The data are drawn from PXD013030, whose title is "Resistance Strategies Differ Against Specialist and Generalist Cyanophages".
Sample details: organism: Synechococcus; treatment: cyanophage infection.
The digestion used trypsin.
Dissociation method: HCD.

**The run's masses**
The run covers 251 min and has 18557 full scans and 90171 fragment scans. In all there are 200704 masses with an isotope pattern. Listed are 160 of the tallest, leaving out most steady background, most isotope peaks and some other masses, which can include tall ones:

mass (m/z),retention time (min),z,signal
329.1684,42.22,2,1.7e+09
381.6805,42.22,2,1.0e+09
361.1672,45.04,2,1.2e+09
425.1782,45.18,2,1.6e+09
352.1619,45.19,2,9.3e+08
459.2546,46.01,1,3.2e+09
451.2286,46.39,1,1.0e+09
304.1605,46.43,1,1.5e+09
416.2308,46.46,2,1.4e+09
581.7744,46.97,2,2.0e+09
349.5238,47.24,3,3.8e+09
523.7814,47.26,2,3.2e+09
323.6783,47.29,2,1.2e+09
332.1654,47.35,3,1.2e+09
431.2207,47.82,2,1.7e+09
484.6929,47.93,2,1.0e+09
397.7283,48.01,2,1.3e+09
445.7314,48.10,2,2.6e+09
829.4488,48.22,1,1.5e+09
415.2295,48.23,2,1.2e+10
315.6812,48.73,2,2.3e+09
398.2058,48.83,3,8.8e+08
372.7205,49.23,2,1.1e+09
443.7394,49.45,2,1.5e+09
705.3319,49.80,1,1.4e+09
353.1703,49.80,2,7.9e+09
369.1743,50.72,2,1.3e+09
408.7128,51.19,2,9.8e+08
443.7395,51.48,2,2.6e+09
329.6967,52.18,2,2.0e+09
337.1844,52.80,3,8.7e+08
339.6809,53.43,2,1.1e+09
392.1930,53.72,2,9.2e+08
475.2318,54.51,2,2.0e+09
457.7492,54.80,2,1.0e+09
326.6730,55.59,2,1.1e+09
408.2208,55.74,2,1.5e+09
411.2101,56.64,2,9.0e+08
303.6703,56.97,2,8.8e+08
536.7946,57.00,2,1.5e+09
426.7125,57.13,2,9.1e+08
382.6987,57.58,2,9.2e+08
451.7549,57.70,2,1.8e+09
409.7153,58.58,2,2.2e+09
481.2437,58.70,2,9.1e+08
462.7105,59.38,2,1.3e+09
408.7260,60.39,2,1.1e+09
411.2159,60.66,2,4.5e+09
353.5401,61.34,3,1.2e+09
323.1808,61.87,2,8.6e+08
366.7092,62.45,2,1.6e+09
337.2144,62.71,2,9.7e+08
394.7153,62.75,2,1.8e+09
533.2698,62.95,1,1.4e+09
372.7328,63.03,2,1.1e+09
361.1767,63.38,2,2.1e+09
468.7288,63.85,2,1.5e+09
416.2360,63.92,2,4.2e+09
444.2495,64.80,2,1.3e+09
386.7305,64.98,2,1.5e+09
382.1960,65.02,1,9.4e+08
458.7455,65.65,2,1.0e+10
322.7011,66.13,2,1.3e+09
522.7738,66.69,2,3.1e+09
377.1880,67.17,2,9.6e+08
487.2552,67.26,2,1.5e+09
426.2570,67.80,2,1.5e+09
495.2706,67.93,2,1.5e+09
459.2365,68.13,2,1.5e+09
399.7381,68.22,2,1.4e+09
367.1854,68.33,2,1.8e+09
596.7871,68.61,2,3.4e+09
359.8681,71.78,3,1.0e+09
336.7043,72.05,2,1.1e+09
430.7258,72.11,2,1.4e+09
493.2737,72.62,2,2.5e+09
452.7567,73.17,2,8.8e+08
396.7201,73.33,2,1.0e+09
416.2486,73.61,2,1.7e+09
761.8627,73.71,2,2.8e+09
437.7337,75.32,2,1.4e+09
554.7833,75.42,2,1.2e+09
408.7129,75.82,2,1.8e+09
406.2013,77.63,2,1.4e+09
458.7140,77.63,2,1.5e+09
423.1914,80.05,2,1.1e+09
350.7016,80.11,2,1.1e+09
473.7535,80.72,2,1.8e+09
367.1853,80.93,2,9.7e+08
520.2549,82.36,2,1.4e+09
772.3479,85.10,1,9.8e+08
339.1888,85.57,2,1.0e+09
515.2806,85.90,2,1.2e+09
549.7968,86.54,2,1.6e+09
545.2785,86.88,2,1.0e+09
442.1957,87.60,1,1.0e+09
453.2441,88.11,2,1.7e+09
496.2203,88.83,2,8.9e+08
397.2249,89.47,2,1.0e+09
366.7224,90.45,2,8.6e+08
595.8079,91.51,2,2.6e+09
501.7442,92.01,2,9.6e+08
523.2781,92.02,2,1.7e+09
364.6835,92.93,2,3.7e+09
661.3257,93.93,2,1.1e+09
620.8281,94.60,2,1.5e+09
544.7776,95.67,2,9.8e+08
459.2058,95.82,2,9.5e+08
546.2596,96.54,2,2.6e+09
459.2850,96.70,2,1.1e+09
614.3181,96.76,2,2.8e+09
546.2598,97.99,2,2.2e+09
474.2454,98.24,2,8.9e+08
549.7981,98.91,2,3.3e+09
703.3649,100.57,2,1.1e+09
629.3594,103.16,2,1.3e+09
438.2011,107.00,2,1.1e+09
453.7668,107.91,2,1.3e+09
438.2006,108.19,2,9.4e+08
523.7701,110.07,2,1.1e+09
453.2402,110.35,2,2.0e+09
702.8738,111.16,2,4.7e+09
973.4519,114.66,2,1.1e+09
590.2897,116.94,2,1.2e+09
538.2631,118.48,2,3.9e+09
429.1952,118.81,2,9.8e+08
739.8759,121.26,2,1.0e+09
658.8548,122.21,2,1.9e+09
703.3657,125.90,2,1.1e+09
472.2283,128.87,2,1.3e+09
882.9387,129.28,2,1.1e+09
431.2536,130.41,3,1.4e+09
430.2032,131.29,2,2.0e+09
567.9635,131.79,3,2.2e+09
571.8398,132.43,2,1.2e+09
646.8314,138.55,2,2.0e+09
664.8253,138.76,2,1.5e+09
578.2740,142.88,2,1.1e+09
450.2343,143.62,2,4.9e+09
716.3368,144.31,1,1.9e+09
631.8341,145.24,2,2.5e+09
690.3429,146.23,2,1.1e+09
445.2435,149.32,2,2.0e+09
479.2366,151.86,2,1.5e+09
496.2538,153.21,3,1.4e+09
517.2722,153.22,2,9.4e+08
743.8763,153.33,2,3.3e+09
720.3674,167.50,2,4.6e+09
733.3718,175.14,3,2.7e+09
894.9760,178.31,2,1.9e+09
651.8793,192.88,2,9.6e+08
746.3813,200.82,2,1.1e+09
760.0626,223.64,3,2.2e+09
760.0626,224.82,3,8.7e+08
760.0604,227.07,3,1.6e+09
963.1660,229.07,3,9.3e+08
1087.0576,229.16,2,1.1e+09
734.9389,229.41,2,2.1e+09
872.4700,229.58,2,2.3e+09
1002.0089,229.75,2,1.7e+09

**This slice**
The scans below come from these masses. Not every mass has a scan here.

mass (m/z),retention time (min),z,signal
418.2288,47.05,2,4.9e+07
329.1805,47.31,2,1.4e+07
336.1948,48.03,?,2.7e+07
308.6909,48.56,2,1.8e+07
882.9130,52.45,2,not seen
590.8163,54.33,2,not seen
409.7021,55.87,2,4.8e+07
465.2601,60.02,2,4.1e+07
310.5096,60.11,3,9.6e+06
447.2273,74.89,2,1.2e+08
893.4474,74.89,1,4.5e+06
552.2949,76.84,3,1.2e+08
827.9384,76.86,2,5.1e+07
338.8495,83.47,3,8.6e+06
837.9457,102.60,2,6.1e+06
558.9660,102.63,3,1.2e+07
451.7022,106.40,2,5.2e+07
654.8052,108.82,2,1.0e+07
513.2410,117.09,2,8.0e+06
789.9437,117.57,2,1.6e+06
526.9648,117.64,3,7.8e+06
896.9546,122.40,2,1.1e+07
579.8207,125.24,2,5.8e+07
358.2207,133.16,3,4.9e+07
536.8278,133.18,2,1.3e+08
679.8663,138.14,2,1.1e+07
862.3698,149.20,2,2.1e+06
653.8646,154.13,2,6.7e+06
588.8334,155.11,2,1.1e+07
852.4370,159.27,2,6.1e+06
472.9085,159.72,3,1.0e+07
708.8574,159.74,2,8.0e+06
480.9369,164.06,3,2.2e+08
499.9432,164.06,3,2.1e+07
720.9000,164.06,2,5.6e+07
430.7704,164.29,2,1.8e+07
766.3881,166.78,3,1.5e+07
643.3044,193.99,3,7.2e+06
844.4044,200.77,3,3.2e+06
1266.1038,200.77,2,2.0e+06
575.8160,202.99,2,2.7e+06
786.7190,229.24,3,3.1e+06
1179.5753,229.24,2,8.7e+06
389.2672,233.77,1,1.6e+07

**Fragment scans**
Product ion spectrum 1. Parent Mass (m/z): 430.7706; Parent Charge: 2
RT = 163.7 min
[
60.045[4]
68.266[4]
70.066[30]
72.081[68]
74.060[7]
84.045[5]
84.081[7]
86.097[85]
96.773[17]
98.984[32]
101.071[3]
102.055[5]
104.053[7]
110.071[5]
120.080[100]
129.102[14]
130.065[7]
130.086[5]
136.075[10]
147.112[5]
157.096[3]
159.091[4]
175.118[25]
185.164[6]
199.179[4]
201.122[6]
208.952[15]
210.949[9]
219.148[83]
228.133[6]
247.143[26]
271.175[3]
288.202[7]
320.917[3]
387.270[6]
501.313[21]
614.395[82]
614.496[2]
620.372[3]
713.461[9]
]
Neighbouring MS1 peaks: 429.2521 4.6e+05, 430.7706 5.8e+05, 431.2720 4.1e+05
Proposed sequence: FVINVLR
Reliability: 50%
Next best: FVLNVLR (50%)
Leucine and isoleucine cannot be told apart here.
Annotation (best match):
120.080  imm F
86.097  imm L/I
219.148  a2
614.395  y5
72.081  imm V
247.143  b2
175.118  y1
501.313  y4
713.461  y6
288.202  y2
228.133  internal IN
387.270  y3
271.175  y2-NH3

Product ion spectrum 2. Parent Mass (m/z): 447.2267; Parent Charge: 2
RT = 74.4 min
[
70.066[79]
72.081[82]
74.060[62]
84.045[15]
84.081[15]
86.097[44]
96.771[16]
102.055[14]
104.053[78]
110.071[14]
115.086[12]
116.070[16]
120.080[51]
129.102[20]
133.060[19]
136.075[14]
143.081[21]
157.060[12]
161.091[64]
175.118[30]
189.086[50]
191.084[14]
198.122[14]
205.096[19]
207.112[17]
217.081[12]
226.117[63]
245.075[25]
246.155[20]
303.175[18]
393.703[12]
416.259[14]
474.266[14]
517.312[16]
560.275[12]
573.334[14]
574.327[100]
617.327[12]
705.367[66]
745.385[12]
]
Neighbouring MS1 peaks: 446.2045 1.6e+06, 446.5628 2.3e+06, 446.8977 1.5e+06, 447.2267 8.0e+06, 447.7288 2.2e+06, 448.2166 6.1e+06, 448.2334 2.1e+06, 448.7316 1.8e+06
Proposed sequence: TSMGTLGAR
Reliability: 99%
Annotation:
574.327  y6
104.053  imm M
705.367  y7
161.091  a2
74.060  a1
189.086  b2
86.097  imm L/I
175.118  y1
246.155  y2
303.175  y3
416.259  y4

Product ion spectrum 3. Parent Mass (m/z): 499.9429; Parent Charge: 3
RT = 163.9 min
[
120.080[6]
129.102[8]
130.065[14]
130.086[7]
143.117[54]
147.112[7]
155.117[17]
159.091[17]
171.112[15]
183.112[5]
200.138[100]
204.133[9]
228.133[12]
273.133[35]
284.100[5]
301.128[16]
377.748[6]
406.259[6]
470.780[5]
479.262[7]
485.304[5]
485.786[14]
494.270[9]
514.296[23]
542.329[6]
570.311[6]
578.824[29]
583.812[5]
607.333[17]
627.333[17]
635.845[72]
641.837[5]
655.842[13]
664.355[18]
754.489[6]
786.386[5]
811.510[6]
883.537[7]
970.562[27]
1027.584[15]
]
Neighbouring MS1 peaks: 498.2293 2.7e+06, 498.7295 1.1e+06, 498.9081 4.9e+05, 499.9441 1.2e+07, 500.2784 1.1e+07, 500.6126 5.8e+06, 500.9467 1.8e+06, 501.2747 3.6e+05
Proposed sequence: [Carbamidomethyl]-GLNWSELRPQLK
Reliability: 65%
Next best: GLNWSE[Carbamidomethyl]LRPQLK (5%)
Localization is not certain.
Annotation (best match):
200.138  a2
635.845  y10++
273.133  internal NW-CO
578.824  y9++
970.562  y8
159.091  imm W
627.333  y10-NH3++
301.128  internal NW
485.786  y8++
228.133  b2
494.270  precursor-NH3+++
129.102  y1-H2O
147.112  y1
883.537  y7
130.086  y1-NH3
377.748  y6++
754.489  y6
570.311  y9-NH3++
485.304  y4

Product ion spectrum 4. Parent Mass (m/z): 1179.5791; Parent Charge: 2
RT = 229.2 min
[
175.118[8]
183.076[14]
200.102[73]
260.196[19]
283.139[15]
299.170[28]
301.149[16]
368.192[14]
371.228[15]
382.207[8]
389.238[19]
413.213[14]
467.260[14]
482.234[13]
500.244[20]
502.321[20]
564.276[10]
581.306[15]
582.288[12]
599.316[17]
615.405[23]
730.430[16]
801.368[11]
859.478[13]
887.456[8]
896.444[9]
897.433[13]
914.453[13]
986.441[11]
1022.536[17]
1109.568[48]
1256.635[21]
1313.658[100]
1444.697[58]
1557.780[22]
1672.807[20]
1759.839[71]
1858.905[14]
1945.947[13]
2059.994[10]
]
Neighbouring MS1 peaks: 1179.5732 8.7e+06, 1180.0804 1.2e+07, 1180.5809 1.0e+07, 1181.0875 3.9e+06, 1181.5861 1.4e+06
Proposed sequence: AQVNSVSDLMGFSYEDLLEIK
Reliability: 99%
Annotation:
1313.658  y11
200.102  b2
1759.839  y15
1444.697  y12
1109.568  y9
299.170  b3
615.405  y5
1557.780  y13
1256.635  y10
1672.807  y14
500.244  b5
502.321  y4
260.196  y2
389.238  y3
1022.536  y8
599.316  b6
301.149  internal VNS
730.430  y6
581.306  b6-H2O
371.228  y3-H2O
283.139  internal VNS-H2O
413.213  b4
183.076  b2-NH3
1858.905  y16
914.453  b9
482.234  b5-H2O
1945.947  y17
897.433  b9-NH3
859.478  y7
582.288  b6-NH3
801.368  b8
2059.994  y18
896.444  b9-H2O

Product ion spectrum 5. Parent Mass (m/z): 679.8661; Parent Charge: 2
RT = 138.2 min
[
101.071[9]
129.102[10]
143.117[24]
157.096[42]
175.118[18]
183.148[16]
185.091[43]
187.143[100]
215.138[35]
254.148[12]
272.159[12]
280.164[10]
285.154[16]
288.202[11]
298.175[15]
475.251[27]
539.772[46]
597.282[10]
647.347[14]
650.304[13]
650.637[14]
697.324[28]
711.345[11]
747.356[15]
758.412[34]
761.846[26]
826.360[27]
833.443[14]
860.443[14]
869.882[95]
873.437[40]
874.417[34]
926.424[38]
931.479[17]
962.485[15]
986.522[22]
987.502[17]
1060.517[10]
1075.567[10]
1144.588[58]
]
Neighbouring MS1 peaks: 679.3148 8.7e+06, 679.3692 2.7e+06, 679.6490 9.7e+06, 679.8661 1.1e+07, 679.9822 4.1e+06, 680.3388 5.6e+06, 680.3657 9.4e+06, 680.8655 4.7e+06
Proposed sequence: TIGTLDGANVEIR
Reliability: 99%
Annotation:
187.143  a2
1144.588  y11
873.437  y8
215.138  b2
758.412  y7
986.522  y9
175.118  y1
285.154  internal ANV
272.159  b3
254.148  b3-H2O
288.202  y2

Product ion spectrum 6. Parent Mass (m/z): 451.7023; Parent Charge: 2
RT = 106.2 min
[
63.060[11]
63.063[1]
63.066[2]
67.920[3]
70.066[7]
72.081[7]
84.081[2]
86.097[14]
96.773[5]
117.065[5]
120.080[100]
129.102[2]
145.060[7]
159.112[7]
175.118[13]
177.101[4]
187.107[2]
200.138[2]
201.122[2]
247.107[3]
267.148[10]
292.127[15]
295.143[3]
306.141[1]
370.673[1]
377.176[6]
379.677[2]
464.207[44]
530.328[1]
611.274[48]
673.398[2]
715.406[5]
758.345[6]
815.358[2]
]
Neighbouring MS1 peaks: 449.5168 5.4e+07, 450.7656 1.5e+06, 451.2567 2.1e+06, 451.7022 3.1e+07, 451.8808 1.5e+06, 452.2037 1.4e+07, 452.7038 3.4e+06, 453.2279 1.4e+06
Proposed sequence: SGFFSSDR
Reliability: 99%
Annotation:
120.080  imm F
611.274  y5
464.207  y4
292.127  b3
175.118  y1
267.148  internal FF-CO
145.060  b2
758.345  y6
377.176  y3
117.065  a2
295.143  internal FF
815.358  y7
379.677  y6++
370.673  y6-H2O++
306.141  y5++

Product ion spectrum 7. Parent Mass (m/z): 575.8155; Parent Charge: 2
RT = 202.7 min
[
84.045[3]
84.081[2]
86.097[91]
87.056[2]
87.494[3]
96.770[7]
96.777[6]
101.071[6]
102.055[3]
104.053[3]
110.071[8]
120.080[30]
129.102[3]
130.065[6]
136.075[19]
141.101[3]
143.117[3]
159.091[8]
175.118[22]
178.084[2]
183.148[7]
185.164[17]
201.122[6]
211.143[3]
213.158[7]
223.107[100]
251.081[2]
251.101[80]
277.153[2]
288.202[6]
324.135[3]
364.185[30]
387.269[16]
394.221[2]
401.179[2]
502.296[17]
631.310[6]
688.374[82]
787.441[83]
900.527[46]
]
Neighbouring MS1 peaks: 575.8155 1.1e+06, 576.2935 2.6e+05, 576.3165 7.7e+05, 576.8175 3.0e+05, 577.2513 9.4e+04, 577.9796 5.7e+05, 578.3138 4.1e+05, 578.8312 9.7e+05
Proposed sequence: SYIVWDVLR
Reliability: 99%
Annotation:
223.107  a2
86.097  imm L/I
787.441  y6
688.374  y5
251.101  b2
900.527  y7
364.185  b3
175.118  y1
136.075  imm Y
185.164  internal IV-CO
502.296  y4
387.269  y3
159.091  imm W
213.158  internal IV
288.202  y2
394.221  y6++
277.153  internal YI
401.179  internal VWD

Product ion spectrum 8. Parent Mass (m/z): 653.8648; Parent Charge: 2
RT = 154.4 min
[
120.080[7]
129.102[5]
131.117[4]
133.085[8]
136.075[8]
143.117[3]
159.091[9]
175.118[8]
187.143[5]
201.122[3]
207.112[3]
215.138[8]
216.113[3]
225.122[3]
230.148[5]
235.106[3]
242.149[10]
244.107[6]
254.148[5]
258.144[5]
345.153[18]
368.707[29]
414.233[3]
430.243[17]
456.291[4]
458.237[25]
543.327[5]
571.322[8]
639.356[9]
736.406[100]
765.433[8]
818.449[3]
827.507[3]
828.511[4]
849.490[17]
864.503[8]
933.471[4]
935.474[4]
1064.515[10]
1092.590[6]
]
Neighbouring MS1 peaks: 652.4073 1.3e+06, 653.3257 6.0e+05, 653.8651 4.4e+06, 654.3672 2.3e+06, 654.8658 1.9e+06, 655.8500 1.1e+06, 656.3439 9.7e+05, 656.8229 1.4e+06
Proposed sequence: ITGWLPPGGPGVR
Reliability: 99%
Annotation:
736.406  y8
368.707  y8++
458.237  b4
345.153  internal TGW
849.490  y9
430.243  a4
159.091  imm W
639.356  y7
765.433  b7
215.138  b2
175.118  y1
571.322  b5
1092.590  y11
244.107  internal GW
543.327  a5
187.143  a2
254.148  b3-H2O
216.113  internal GW-CO

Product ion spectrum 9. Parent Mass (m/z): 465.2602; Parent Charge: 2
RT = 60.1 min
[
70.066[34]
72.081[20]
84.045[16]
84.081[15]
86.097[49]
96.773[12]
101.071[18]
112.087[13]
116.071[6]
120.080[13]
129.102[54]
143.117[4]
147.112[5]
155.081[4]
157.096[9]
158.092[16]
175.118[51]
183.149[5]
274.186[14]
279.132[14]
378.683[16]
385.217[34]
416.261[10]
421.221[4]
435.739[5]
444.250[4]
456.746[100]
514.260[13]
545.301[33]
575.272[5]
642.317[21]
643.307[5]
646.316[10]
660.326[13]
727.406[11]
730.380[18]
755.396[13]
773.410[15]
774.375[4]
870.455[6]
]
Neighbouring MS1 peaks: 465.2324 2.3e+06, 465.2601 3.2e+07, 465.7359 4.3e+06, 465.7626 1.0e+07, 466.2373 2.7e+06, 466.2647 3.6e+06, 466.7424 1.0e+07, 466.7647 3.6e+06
Proposed sequence: RVEEQLR
Reliability: 95%
Annotation:
456.746  precursor-NH3++
175.118  y1
86.097  imm L/I
385.217  b3
545.301  y4
642.317  b5
72.081  imm V
101.071  imm Q
158.092  y1-NH3
84.045  imm E-H2O
773.410  y6
514.260  b4
755.396  b6
112.087  imm R-NH3
727.406  a6
416.261  y3

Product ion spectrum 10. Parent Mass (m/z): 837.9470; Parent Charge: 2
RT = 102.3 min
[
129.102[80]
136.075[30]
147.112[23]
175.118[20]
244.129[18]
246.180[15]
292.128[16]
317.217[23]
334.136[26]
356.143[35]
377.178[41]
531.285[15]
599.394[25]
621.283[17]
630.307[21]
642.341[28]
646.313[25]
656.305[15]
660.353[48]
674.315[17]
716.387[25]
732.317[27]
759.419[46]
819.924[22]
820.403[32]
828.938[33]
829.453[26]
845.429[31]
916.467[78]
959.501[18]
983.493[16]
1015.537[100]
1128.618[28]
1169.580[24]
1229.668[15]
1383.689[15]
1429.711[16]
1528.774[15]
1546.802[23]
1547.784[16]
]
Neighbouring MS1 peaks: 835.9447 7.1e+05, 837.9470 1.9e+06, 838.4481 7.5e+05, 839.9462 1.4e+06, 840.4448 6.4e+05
Proposed sequence: KDTTTIVAEGNEVAVK
Reliability: 99%
Annotation:
1015.537  y10
129.102  y1-H2O
916.467  y9
660.353  b6
759.419  b7
828.938  precursor-H2O++
845.429  y8
1128.618  y11
642.341  b6-H2O
716.387  y7
147.112  y1
317.217  y3
1546.802  y15
630.307  b12++
244.129  b2
959.501  b9
1429.711  b14
1229.668  y12
1528.774  b15
246.180  y2

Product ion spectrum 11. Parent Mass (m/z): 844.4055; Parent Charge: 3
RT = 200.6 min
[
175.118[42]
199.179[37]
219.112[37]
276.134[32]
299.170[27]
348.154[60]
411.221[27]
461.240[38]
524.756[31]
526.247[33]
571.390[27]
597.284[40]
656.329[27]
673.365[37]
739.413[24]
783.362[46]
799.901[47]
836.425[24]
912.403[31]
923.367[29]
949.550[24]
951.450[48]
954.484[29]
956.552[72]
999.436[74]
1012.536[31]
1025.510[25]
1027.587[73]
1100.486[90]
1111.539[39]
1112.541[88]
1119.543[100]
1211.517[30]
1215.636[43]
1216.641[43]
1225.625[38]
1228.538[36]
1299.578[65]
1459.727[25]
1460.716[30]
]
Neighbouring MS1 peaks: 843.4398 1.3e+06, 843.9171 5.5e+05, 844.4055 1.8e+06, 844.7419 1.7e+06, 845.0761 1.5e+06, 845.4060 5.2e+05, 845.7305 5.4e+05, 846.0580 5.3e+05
Proposed sequence: FQGQLVYDPAIAQTSEWADYTK
Reliability: 99%
Annotation:
1119.543  b10
1100.486  y9
999.436  y8
1299.578  y11
951.450  b8
783.362  y6
597.284  y5
673.365  b6
1228.538  y10
526.247  y4
276.134  b2
912.403  y7
1211.517  y10-NH3
411.221  y3
299.170  internal GQL
836.425  b7

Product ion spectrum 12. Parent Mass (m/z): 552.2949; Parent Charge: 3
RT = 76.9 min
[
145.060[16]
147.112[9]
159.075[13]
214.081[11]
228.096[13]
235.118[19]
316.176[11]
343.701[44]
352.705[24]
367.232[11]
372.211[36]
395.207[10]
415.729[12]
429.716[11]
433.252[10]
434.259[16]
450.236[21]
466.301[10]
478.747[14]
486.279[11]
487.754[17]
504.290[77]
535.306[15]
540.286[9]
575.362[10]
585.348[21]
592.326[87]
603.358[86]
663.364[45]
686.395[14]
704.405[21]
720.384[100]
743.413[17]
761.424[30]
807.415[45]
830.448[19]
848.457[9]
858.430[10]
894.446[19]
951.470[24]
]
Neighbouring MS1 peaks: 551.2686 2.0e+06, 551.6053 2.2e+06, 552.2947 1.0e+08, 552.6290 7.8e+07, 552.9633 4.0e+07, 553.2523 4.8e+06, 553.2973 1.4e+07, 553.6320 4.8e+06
Proposed sequence: HPVVAVTGSSGAGTSTVK
Reliability: 99%
Annotation:
720.384  y8
592.326  y6
603.358  b6
504.290  b5
807.415  y9
663.364  y7
343.701  b7-H2O++
372.211  b8-H2O++
761.424  b8
352.705  b7++
951.470  y11
585.348  b6-H2O
704.405  b7
235.118  b2
830.448  b9-H2O
894.446  y10
743.413  b8-H2O
487.754  b11-H2O++
434.259  y4
145.060  internal GS
535.306  y5
686.395  b7-H2O
159.075  internal TG
415.729  b9-H2O++
486.279  b5-H2O
367.232  internal PVVA
316.176  b3-H2O
395.207  y9-H2O++
433.252  b4
575.362  a6
466.301  internal PVVAV
147.112  y1
848.457  b9

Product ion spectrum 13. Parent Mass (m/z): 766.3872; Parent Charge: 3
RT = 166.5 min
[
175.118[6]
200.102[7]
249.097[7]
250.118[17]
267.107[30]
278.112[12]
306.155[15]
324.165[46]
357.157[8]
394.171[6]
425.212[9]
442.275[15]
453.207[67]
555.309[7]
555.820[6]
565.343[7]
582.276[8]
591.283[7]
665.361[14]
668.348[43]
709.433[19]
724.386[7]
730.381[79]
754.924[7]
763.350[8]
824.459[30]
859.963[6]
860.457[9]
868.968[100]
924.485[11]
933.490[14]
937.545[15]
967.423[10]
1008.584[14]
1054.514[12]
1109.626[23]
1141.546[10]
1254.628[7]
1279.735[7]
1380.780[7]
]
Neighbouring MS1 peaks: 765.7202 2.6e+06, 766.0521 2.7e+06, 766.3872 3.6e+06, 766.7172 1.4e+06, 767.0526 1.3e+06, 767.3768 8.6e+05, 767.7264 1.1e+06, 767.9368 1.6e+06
Proposed sequence: unknown

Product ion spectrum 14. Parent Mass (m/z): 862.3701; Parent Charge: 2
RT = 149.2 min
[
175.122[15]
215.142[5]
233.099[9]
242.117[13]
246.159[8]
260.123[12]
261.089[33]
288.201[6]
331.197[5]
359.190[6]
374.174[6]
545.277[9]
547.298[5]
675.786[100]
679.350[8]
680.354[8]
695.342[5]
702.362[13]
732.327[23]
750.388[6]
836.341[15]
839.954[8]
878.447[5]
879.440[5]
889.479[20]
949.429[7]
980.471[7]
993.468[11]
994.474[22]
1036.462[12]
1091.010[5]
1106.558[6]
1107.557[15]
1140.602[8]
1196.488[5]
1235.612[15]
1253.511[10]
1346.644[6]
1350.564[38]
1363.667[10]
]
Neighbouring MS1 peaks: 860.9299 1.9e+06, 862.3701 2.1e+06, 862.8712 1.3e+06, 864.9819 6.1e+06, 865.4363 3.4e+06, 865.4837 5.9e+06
Proposed sequence: MELPGC[Carbamidomethyl]SLC[Carbamidomethyl]MGNQAR
Reliability: 99%
Annotation:
675.786  y12++
1350.564  y12
261.089  b2
732.327  y13++
836.341  y7
1036.462  y9
1253.511  y11
545.277  y5
949.429  y8
374.174  b3
1196.488  y10

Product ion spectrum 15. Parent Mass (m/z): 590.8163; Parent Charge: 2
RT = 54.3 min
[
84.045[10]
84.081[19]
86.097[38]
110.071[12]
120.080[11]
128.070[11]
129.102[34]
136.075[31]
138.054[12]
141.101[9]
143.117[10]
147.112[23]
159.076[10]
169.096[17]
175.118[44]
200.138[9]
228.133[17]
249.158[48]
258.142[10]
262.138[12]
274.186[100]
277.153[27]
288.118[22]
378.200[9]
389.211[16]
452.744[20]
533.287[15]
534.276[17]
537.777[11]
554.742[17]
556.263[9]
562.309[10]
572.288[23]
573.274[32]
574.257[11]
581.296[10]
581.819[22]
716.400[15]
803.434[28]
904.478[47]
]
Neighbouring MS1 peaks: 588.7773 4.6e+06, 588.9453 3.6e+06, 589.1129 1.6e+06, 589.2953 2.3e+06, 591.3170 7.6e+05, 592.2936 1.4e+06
Proposed sequence: IYTSGTTGRPK
Reliability: 99%
Annotation:
249.158  a2
904.478  y9
86.097  imm L/I
129.102  y1-H2O
136.075  imm Y
803.434  y8
277.153  b2
147.112  y1
452.744  y9++
84.081  imm K-NH3
534.276  y10++
716.400  y7
378.200  b3

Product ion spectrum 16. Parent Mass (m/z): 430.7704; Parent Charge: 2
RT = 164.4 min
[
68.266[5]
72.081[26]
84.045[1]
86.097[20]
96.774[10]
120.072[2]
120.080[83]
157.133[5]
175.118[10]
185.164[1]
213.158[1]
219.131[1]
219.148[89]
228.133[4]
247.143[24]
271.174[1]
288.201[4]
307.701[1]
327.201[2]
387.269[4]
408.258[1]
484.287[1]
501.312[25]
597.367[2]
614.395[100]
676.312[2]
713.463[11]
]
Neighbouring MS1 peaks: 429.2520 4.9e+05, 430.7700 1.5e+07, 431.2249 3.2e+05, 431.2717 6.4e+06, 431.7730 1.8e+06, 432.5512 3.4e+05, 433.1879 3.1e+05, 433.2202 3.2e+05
Proposed sequence: FVINVLR
Reliability: 50%
Next best: FVLNVLR (50%)
Leucine and isoleucine cannot be told apart here.
Annotation (best match):
614.395  y5
219.148  a2
120.080  imm F
72.081  imm V
501.312  y4
247.143  b2
86.097  imm L/I
713.463  y6
175.118  y1
288.201  y2
387.269  y3
228.133  internal IN
327.201  internal VIN
597.367  y5-NH3
307.701  y5++
271.174  y2-NH3
213.158  internal VI
185.164  internal VI-CO
484.287  y4-NH3

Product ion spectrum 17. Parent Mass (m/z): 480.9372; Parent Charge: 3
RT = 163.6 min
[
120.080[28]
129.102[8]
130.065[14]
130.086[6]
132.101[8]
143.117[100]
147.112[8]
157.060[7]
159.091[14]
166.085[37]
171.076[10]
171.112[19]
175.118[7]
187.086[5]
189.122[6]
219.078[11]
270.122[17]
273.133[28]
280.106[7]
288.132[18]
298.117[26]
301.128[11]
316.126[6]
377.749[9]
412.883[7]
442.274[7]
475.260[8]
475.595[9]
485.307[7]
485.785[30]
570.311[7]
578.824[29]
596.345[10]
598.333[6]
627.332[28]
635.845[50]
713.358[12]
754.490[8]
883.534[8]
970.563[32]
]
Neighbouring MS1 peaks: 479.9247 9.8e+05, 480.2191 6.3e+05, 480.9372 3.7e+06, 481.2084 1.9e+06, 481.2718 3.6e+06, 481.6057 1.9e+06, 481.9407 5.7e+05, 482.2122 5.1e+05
Proposed sequence: GLNWSELRPQLK
Reliability: 99%
Annotation:
143.117  a2
635.845  y10++
970.563  y8
485.785  y8++
578.824  y9++
273.133  internal NW-CO
627.332  y10-NH3++
171.112  b2
159.091  imm W
301.128  internal NW
377.749  y6++
475.595  precursor-NH3+++ M+1
475.260  precursor-NH3+++
147.112  y1
883.534  y7
129.102  y1-H2O
754.490  y6
570.311  y9-NH3++
442.274  y7++
485.307  y4
130.086  y1-NH3

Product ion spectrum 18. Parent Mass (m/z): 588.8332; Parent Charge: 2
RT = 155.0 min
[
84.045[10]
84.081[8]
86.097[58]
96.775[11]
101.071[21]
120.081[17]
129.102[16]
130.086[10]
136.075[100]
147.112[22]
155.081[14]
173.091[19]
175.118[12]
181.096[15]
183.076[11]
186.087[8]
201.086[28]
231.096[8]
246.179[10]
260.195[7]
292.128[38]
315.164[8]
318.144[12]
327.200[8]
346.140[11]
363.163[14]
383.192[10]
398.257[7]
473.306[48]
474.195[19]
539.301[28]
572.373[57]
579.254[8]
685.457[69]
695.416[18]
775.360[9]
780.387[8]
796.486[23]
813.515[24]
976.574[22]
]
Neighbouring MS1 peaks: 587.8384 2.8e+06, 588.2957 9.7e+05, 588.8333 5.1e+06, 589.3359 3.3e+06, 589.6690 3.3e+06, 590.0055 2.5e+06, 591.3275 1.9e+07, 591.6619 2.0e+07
Proposed sequence: EAYQLVGGLVK
Reliability: 50%
Next best: EAYQLVGAVVK (40%)
Another sequence also explains some of the peaks.
Annotation (best match):
136.075  imm Y
685.457  y7
86.097  imm L/I
572.373  y6
473.306  y5
292.128  internal YQ
201.086  b2
813.515  y8
796.486  y8-NH3
147.112  y1
976.574  y9
101.071  imm Q
173.091  a2
474.195  b4-H2O
129.102  y1-H2O
363.163  internal AYQ
346.140  b3-H2O
183.076  b2-H2O
130.086  y1-NH3
246.179  y2
84.045  imm E-H2O
327.200  internal LVGG
84.081  imm K-NH3

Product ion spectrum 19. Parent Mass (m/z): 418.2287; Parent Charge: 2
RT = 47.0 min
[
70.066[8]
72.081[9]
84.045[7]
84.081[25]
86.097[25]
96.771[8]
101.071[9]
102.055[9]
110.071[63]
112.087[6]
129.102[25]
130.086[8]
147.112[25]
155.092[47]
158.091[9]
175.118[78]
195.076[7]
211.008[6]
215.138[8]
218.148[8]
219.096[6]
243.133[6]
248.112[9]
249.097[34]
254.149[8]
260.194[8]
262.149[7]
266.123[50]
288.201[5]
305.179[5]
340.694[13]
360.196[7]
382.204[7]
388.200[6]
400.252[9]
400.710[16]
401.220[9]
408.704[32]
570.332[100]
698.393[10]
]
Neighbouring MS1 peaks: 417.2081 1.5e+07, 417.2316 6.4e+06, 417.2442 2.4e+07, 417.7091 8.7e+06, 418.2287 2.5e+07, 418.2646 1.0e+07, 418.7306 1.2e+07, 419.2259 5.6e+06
Proposed sequence: HQPLGGAR
Reliability: 98%
Annotation:
570.332  y6
175.118  y1
110.071  imm H
266.123  b2
249.097  b2-NH3
86.097  imm L/I
698.393  y7
101.071  imm Q
158.091  y1-NH3
248.112  b2-H2O
70.066  imm P
84.045  imm Q-NH3
360.196  y4
112.087  imm R-NH3

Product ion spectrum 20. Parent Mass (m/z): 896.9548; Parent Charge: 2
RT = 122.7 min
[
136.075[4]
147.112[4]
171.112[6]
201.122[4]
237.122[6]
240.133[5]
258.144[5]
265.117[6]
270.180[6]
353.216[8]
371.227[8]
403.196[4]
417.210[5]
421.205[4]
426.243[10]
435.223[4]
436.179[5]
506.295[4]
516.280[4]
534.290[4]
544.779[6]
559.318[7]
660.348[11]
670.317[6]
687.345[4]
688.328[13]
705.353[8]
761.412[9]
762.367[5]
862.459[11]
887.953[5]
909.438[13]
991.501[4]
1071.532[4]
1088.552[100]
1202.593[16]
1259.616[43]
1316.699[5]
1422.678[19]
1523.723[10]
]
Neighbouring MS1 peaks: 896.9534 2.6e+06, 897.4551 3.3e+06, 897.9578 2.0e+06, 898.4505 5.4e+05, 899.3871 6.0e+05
Proposed sequence: IGVTYGNPETTTGGNALK
Reliability: 99%
Annotation:
1088.552  y11
1259.616  y13
1422.678  y14
1202.593  y12
688.328  b7-NH3
862.459  y9
1523.723  y15
761.412  y8
705.353  b7
353.216  b4-H2O
371.227  b4
559.318  y6
237.122  internal TY-CO
544.779  y11++
270.180  b3
171.112  b2
265.117  internal TY
762.367  y15++
887.953  precursor-H2O++
436.179  internal TYGN
258.144  internal GVT
240.133  internal GVT-H2O
516.280  b5-H2O
506.295  a5
991.501  y10
534.290  b5
687.345  b7-H2O
201.122  internal VT
421.205  internal GVTY
147.112  y1
1071.532  y11-NH3
136.075  imm Y

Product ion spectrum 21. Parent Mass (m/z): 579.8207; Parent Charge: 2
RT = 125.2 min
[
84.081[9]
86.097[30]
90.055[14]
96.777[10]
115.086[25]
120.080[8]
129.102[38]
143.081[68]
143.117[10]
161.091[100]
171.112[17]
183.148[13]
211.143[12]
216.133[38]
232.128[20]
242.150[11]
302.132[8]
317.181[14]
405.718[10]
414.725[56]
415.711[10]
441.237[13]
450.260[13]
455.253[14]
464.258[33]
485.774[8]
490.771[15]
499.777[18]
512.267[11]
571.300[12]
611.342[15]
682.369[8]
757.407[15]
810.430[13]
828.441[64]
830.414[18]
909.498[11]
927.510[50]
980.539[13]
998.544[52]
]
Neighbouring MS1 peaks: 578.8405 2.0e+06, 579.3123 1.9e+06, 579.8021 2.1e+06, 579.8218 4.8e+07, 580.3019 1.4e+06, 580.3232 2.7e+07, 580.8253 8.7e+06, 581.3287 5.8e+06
Proposed sequence: SKTPLTEAVAAA
Reliability: 99%
Annotation:
161.091  y2
143.081  y2-H2O
828.441  b8
414.725  b8++
998.544  b10
927.510  b9
216.133  b2
464.258  b9++
86.097  imm L/I
232.128  y3
499.777  b10++
171.112  internal AV
611.342  b6-NH3
490.771  b10-H2O++
757.407  b7
90.055  y1
317.181  b3
455.253  b9-H2O++
183.148  internal PL-CO
810.430  b8-H2O
980.539  b10-H2O
211.143  internal PL
571.300  precursor-NH3++
242.150  internal AVA
909.498  b9-H2O
512.267  internal PLTEA
405.718  b8-H2O++
143.117  internal AV-CO
84.081  imm K-NH3
302.132  internal TEA

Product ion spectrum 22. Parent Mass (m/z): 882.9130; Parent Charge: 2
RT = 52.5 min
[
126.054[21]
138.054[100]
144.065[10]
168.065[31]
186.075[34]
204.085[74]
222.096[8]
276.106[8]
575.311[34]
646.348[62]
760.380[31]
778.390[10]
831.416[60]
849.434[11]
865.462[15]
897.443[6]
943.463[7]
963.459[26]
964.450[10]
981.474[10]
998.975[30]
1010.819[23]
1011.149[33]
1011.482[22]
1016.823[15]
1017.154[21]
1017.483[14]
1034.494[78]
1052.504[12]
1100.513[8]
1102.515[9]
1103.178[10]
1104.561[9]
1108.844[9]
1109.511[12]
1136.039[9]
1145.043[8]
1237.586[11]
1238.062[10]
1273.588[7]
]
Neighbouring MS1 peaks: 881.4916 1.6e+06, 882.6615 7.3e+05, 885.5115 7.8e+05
Proposed sequence: unidentified

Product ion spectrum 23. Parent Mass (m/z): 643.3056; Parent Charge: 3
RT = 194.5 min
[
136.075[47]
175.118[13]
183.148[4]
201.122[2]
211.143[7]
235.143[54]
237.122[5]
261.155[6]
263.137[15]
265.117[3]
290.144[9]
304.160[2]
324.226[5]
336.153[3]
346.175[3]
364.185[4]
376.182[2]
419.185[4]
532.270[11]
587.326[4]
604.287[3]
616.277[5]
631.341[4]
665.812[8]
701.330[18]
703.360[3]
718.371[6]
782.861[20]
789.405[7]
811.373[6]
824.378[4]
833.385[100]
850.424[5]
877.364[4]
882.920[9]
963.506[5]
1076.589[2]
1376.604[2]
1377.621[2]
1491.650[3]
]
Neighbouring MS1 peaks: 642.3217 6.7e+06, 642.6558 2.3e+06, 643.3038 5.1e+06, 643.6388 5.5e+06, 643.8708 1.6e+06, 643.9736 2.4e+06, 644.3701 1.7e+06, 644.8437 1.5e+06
Proposed sequence: unknown

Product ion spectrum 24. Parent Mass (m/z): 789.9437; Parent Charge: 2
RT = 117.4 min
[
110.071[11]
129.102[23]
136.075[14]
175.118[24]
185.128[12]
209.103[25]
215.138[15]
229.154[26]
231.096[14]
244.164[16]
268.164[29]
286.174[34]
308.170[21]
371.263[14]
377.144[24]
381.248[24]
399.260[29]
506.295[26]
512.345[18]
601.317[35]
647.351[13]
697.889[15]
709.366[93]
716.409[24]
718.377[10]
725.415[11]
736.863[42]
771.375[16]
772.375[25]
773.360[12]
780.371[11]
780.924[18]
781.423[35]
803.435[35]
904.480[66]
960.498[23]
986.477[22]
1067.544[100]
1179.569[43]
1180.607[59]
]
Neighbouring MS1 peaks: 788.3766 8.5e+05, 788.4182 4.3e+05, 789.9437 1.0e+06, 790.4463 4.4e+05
Relative to scan 15, the neutral mass is about 398.25 Da heavier. The peaks in common include scan 15's y7, y8 and y9.
Proposed sequence: LATLIYTSGTTGRPK
Reliability: 99%
Annotation:
1067.544  y10
904.480  y9
781.423  precursor-NH3++
803.435  y8
286.174  b3
399.260  b4
268.164  b3-H2O
716.409  y7
381.248  b4-H2O
129.102  y1-H2O
512.345  b5
244.164  y2
215.138  internal TL
697.889  y13++
371.263  a4
136.075  imm Y
647.351  y12++
185.128  b2

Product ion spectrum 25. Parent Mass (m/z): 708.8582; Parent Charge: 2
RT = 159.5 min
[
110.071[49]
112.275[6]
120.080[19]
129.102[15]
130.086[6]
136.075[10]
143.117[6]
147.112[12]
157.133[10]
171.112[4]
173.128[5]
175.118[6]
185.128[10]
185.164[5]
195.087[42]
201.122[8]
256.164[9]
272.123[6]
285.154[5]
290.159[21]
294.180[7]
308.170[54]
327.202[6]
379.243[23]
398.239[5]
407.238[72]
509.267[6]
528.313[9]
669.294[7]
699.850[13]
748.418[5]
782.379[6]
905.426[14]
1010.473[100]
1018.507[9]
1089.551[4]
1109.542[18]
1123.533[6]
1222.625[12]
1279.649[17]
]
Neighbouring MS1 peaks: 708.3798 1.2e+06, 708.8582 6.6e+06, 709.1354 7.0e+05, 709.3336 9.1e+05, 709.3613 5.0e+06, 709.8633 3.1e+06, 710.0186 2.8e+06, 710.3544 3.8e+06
Proposed sequence: HGLVPMLC[Carbamidomethyl]GSAFK
Reliability: 99%
Annotation:
1010.473  y9
407.238  b4
308.170  b3
110.071  imm H
195.087  b2
379.243  a4
290.159  b3-H2O
120.080  imm F
1109.542  y10
1279.649  y12
129.102  y1-H2O
699.850  precursor-H2O++
147.112  y1
1222.625  y11
294.180  y2
669.294  y6
143.117  internal GL-CO
1123.533  b11
509.267  y5
130.086  y1-NH3
782.379  y7
748.418  b7
171.112  internal GL

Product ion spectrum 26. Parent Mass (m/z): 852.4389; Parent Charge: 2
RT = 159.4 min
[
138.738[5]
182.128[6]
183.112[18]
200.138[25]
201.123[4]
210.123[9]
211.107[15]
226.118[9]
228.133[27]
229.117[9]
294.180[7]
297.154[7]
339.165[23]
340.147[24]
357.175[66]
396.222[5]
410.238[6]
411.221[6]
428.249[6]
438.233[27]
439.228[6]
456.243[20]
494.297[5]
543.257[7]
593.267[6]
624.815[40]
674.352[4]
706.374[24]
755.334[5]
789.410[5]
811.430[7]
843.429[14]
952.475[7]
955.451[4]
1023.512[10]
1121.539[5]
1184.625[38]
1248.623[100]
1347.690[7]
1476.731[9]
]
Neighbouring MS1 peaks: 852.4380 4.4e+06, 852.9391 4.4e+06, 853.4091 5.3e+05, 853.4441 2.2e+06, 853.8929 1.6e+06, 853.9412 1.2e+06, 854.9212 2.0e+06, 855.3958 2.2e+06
Proposed sequence: QVEVPQSVMPDTVFK
Reliability: 99%
Annotation:
1248.623  y11
357.175  b3
624.815  y11++
438.233  b4-H2O
228.133  b2
200.138  a2
340.147  b3-NH3
706.374  y6
339.165  b3-H2O
456.243  b4
183.112  internal TV-H2O
211.107  b2-NH3
843.429  precursor-H2O++
1023.512  y9
226.118  internal PQ
1476.731  y13
229.117  internal VE
210.123  b2-H2O
294.180  y2
1347.690  y12
543.257  internal PQSVM
428.249  a4
494.297  y4
201.123  internal TV
674.352  y12++

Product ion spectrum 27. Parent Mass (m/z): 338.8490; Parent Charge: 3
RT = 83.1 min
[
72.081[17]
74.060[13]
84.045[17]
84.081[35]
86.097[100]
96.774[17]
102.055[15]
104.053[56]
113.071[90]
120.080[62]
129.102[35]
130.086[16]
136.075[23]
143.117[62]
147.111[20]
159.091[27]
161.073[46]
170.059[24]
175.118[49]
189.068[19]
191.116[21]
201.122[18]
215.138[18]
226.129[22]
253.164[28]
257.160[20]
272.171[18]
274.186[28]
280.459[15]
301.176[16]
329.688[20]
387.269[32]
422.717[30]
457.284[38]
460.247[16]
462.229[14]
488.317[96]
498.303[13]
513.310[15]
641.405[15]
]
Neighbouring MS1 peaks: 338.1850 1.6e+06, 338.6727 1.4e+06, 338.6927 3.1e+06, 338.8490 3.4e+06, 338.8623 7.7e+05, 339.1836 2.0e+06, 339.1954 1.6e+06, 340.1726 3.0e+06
Proposed sequence: unassigned

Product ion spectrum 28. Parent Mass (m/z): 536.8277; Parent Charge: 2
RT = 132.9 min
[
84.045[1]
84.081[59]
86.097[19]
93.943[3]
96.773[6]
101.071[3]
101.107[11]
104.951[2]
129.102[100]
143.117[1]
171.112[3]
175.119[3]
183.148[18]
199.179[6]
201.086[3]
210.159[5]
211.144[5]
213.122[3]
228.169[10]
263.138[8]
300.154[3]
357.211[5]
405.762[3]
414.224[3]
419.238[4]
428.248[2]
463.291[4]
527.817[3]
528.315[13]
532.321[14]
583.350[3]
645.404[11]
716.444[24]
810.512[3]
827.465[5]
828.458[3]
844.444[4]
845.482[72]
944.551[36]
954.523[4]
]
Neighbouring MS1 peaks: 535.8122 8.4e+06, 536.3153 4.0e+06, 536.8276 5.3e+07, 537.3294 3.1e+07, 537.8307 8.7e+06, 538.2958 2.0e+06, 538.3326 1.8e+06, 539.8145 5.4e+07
Proposed sequence: KVEAIIRPF
Reliability: 99%
Annotation:
845.482  y7
84.081  imm K-NH3
944.551  y8
716.444  y6
86.097  imm L/I
532.321  y4
528.315  precursor-NH3++
645.404  y5
101.107  a1
228.169  b2
263.138  y2
211.144  b2-NH3
210.159  b2-H2O
827.465  y7-H2O
357.211  b3
419.238  y3
405.762  b7++
527.817  precursor-H2O++
828.458  y7-NH3
810.512  b7
300.154  internal VEA
201.086  internal EA
428.248  b4
84.045  imm E-H2O

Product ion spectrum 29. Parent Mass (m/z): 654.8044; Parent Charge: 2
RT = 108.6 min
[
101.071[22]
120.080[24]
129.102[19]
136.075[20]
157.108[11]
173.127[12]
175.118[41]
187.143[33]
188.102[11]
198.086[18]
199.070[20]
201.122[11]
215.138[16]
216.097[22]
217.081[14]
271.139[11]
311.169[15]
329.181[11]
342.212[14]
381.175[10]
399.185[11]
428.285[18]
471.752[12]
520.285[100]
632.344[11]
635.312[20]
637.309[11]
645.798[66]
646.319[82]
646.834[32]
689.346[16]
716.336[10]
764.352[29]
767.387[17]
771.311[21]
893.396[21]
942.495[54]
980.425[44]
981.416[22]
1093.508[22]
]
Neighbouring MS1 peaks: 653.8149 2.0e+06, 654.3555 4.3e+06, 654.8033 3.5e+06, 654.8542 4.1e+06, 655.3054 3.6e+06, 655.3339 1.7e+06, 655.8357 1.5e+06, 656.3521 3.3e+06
Proposed sequence: QSLSEEDPTFR
Reliability: 99%
Annotation:
520.285  y4
645.798  precursor-H2O++
980.425  y8
175.118  y1
764.352  y6
120.080  imm F
216.097  b2
101.071  a1
1093.508  y9
893.396  y7
771.311  b7-H2O
199.070  b2-NH3
635.312  y5
198.086  b2-H2O
311.169  b3-H2O
217.081  internal SE
173.127  internal SL-CO
399.185  b4-NH3
329.181  b3
201.122  internal SL
157.108  y1-H2O
188.102  a2

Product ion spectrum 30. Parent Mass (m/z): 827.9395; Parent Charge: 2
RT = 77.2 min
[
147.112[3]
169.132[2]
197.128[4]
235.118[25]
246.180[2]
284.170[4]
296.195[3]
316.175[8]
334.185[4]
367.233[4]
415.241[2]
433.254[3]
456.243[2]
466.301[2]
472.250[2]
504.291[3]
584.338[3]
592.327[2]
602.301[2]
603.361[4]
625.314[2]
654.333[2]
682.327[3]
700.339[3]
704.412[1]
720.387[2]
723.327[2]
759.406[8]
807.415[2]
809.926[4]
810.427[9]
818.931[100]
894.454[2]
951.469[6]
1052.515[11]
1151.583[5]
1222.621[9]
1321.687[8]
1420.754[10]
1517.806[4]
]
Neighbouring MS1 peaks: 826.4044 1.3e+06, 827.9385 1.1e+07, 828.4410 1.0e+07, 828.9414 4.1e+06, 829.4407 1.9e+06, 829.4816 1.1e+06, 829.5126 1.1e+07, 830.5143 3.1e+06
The same neutral mass as scan 12, in a different charge state and at about the same time. Shared peaks include scan 12's b5, b6, y1, y6, y8, y9, y10 and y11.
Proposed sequence: HPVVAVTGSSGAGTSTVK
Reliability: 99%
Annotation:
818.931  precursor-H2O++
235.118  b2
1052.515  y12
1420.754  y16
1222.621  y14
316.175  b3-H2O
1321.687  y15
759.406  y17++
951.469  y11
1151.583  y13
334.185  b3
367.233  internal PVVA
603.361  b6
197.128  internal PV
1517.806  y17
147.112  y1
433.254  b4
504.291  b5
296.195  internal PVV
169.132  internal PV-CO
466.301  internal PVVAV
246.180  y2
807.415  y9
602.301  b14-H2O++
592.327  y6
894.454  y10
720.387  y8
415.241  b4-H2O

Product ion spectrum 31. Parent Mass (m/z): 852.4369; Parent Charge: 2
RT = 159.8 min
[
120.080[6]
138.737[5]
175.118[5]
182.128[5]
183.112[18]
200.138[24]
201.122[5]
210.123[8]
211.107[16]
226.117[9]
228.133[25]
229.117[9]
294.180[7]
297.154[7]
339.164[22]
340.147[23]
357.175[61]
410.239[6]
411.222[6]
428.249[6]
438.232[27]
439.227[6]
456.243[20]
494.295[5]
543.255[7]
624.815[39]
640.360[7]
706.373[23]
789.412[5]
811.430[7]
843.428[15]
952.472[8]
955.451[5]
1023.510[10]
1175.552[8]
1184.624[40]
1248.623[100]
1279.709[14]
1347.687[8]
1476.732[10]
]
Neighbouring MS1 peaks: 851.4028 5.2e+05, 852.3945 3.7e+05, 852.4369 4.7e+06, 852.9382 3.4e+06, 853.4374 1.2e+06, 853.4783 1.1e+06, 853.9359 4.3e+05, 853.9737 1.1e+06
The same precursor as scan 26 and at about the same time. Shared peaks include scan 26's y2, y4, y6, y9, y11, y11++, y12 and y13.
Proposed sequence: QVEVPQSVMPDTVFK
Reliability: 99%
Annotation:
1248.623  y11
357.175  b3
624.815  y11++
438.232  b4-H2O
228.133  b2
200.138  a2
706.373  y6
340.147  b3-NH3
339.164  b3-H2O
456.243  b4
183.112  internal TV-H2O
211.107  b2-NH3
843.428  precursor-H2O++
1023.510  y9
1476.732  y13
229.117  internal VE
226.117  internal PQ
210.123  b2-H2O
1347.687  y12
294.180  y2
543.255  internal PQSVM
428.249  a4
120.080  imm F
494.295  y4
201.122  internal TV

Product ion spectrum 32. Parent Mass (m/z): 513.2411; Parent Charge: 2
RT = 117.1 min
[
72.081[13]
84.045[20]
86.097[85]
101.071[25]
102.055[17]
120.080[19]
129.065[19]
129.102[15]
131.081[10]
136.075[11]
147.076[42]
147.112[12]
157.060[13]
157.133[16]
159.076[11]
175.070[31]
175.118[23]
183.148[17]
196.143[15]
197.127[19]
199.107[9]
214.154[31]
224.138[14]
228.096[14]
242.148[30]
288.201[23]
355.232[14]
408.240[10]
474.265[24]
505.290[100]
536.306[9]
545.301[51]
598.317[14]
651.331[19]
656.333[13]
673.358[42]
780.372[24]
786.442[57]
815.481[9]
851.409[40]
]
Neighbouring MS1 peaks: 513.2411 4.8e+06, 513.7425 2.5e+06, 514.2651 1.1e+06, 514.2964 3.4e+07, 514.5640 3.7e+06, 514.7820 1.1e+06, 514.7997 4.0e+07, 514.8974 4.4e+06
Proposed sequence: SSAEDFLEK
Reliability: 70%
Next best: SSAEDFIEK (25%)
Leucine and isoleucine cannot be told apart here.
Annotation (best match):
86.097  imm L/I
147.076  a2
851.409  y7
175.070  b2
780.372  y6
84.045  imm E-H2O
651.331  y5
120.080  imm F
102.055  imm E
129.102  y1-H2O
228.096  b3-H2O
157.060  b2-H2O
147.112  y1
536.306  y4

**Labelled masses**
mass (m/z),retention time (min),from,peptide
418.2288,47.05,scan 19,HQPLGGAR
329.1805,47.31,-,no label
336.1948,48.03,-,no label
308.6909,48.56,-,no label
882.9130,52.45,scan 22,no label
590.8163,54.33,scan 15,IYTSGTTGRPK
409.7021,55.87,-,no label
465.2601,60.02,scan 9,RVEEQLR
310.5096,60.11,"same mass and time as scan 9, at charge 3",RVEEQLR
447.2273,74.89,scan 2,TSMGTLGAR
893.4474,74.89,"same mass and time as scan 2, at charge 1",TSMGTLGAR
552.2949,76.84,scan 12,HPVVAVTGSSGAGTSTVK
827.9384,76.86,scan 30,HPVVAVTGSSGAGTSTVK
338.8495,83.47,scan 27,no label
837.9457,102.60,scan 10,KDTTTIVAEGNEVAVK
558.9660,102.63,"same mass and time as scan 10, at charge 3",KDTTTIVAEGNEVAVK
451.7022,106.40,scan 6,SGFFSSDR
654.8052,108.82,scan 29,QSLSEEDPTFR
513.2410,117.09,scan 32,SSAEDFLEK (I or L uncertain)
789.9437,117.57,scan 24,LATLIYTSGTTGRPK
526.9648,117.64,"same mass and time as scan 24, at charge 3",LATLIYTSGTTGRPK
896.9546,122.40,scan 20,IGVTYGNPETTTGGNALK
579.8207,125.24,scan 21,SKTPLTEAVAAA
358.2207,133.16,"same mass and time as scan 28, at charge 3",KVEAIIRPF
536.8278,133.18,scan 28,KVEAIIRPF
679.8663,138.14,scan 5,TIGTLDGANVEIR
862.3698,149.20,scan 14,MELPGC[Carbamidomethyl]SLC[Carbamidomethyl]MGNQAR
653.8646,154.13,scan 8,ITGWLPPGGPGVR
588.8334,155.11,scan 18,EAYQLVGGLVK (only a guess)
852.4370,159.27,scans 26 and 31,QVEVPQSVMPDTVFK
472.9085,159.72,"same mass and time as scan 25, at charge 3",HGLVPMLC[Carbamidomethyl]GSAFK
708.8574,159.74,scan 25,HGLVPMLC[Carbamidomethyl]GSAFK
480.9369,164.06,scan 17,GLNWSELRPQLK
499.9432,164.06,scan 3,[Carbamidomethyl]-GLNWSELRPQLK (uncertain)
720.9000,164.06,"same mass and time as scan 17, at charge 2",GLNWSELRPQLK
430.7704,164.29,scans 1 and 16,FVINVLR (I or L uncertain)
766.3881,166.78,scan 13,no label
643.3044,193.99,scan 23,no label
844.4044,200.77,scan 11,FQGQLVYDPAIAQTSEWADYTK
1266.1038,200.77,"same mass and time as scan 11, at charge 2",FQGQLVYDPAIAQTSEWADYTK
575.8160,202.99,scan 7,SYIVWDVLR
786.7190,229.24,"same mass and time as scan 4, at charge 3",AQVNSVSDLMGFSYEDLLEIK
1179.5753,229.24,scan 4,AQVNSVSDLMGFSYEDLLEIK
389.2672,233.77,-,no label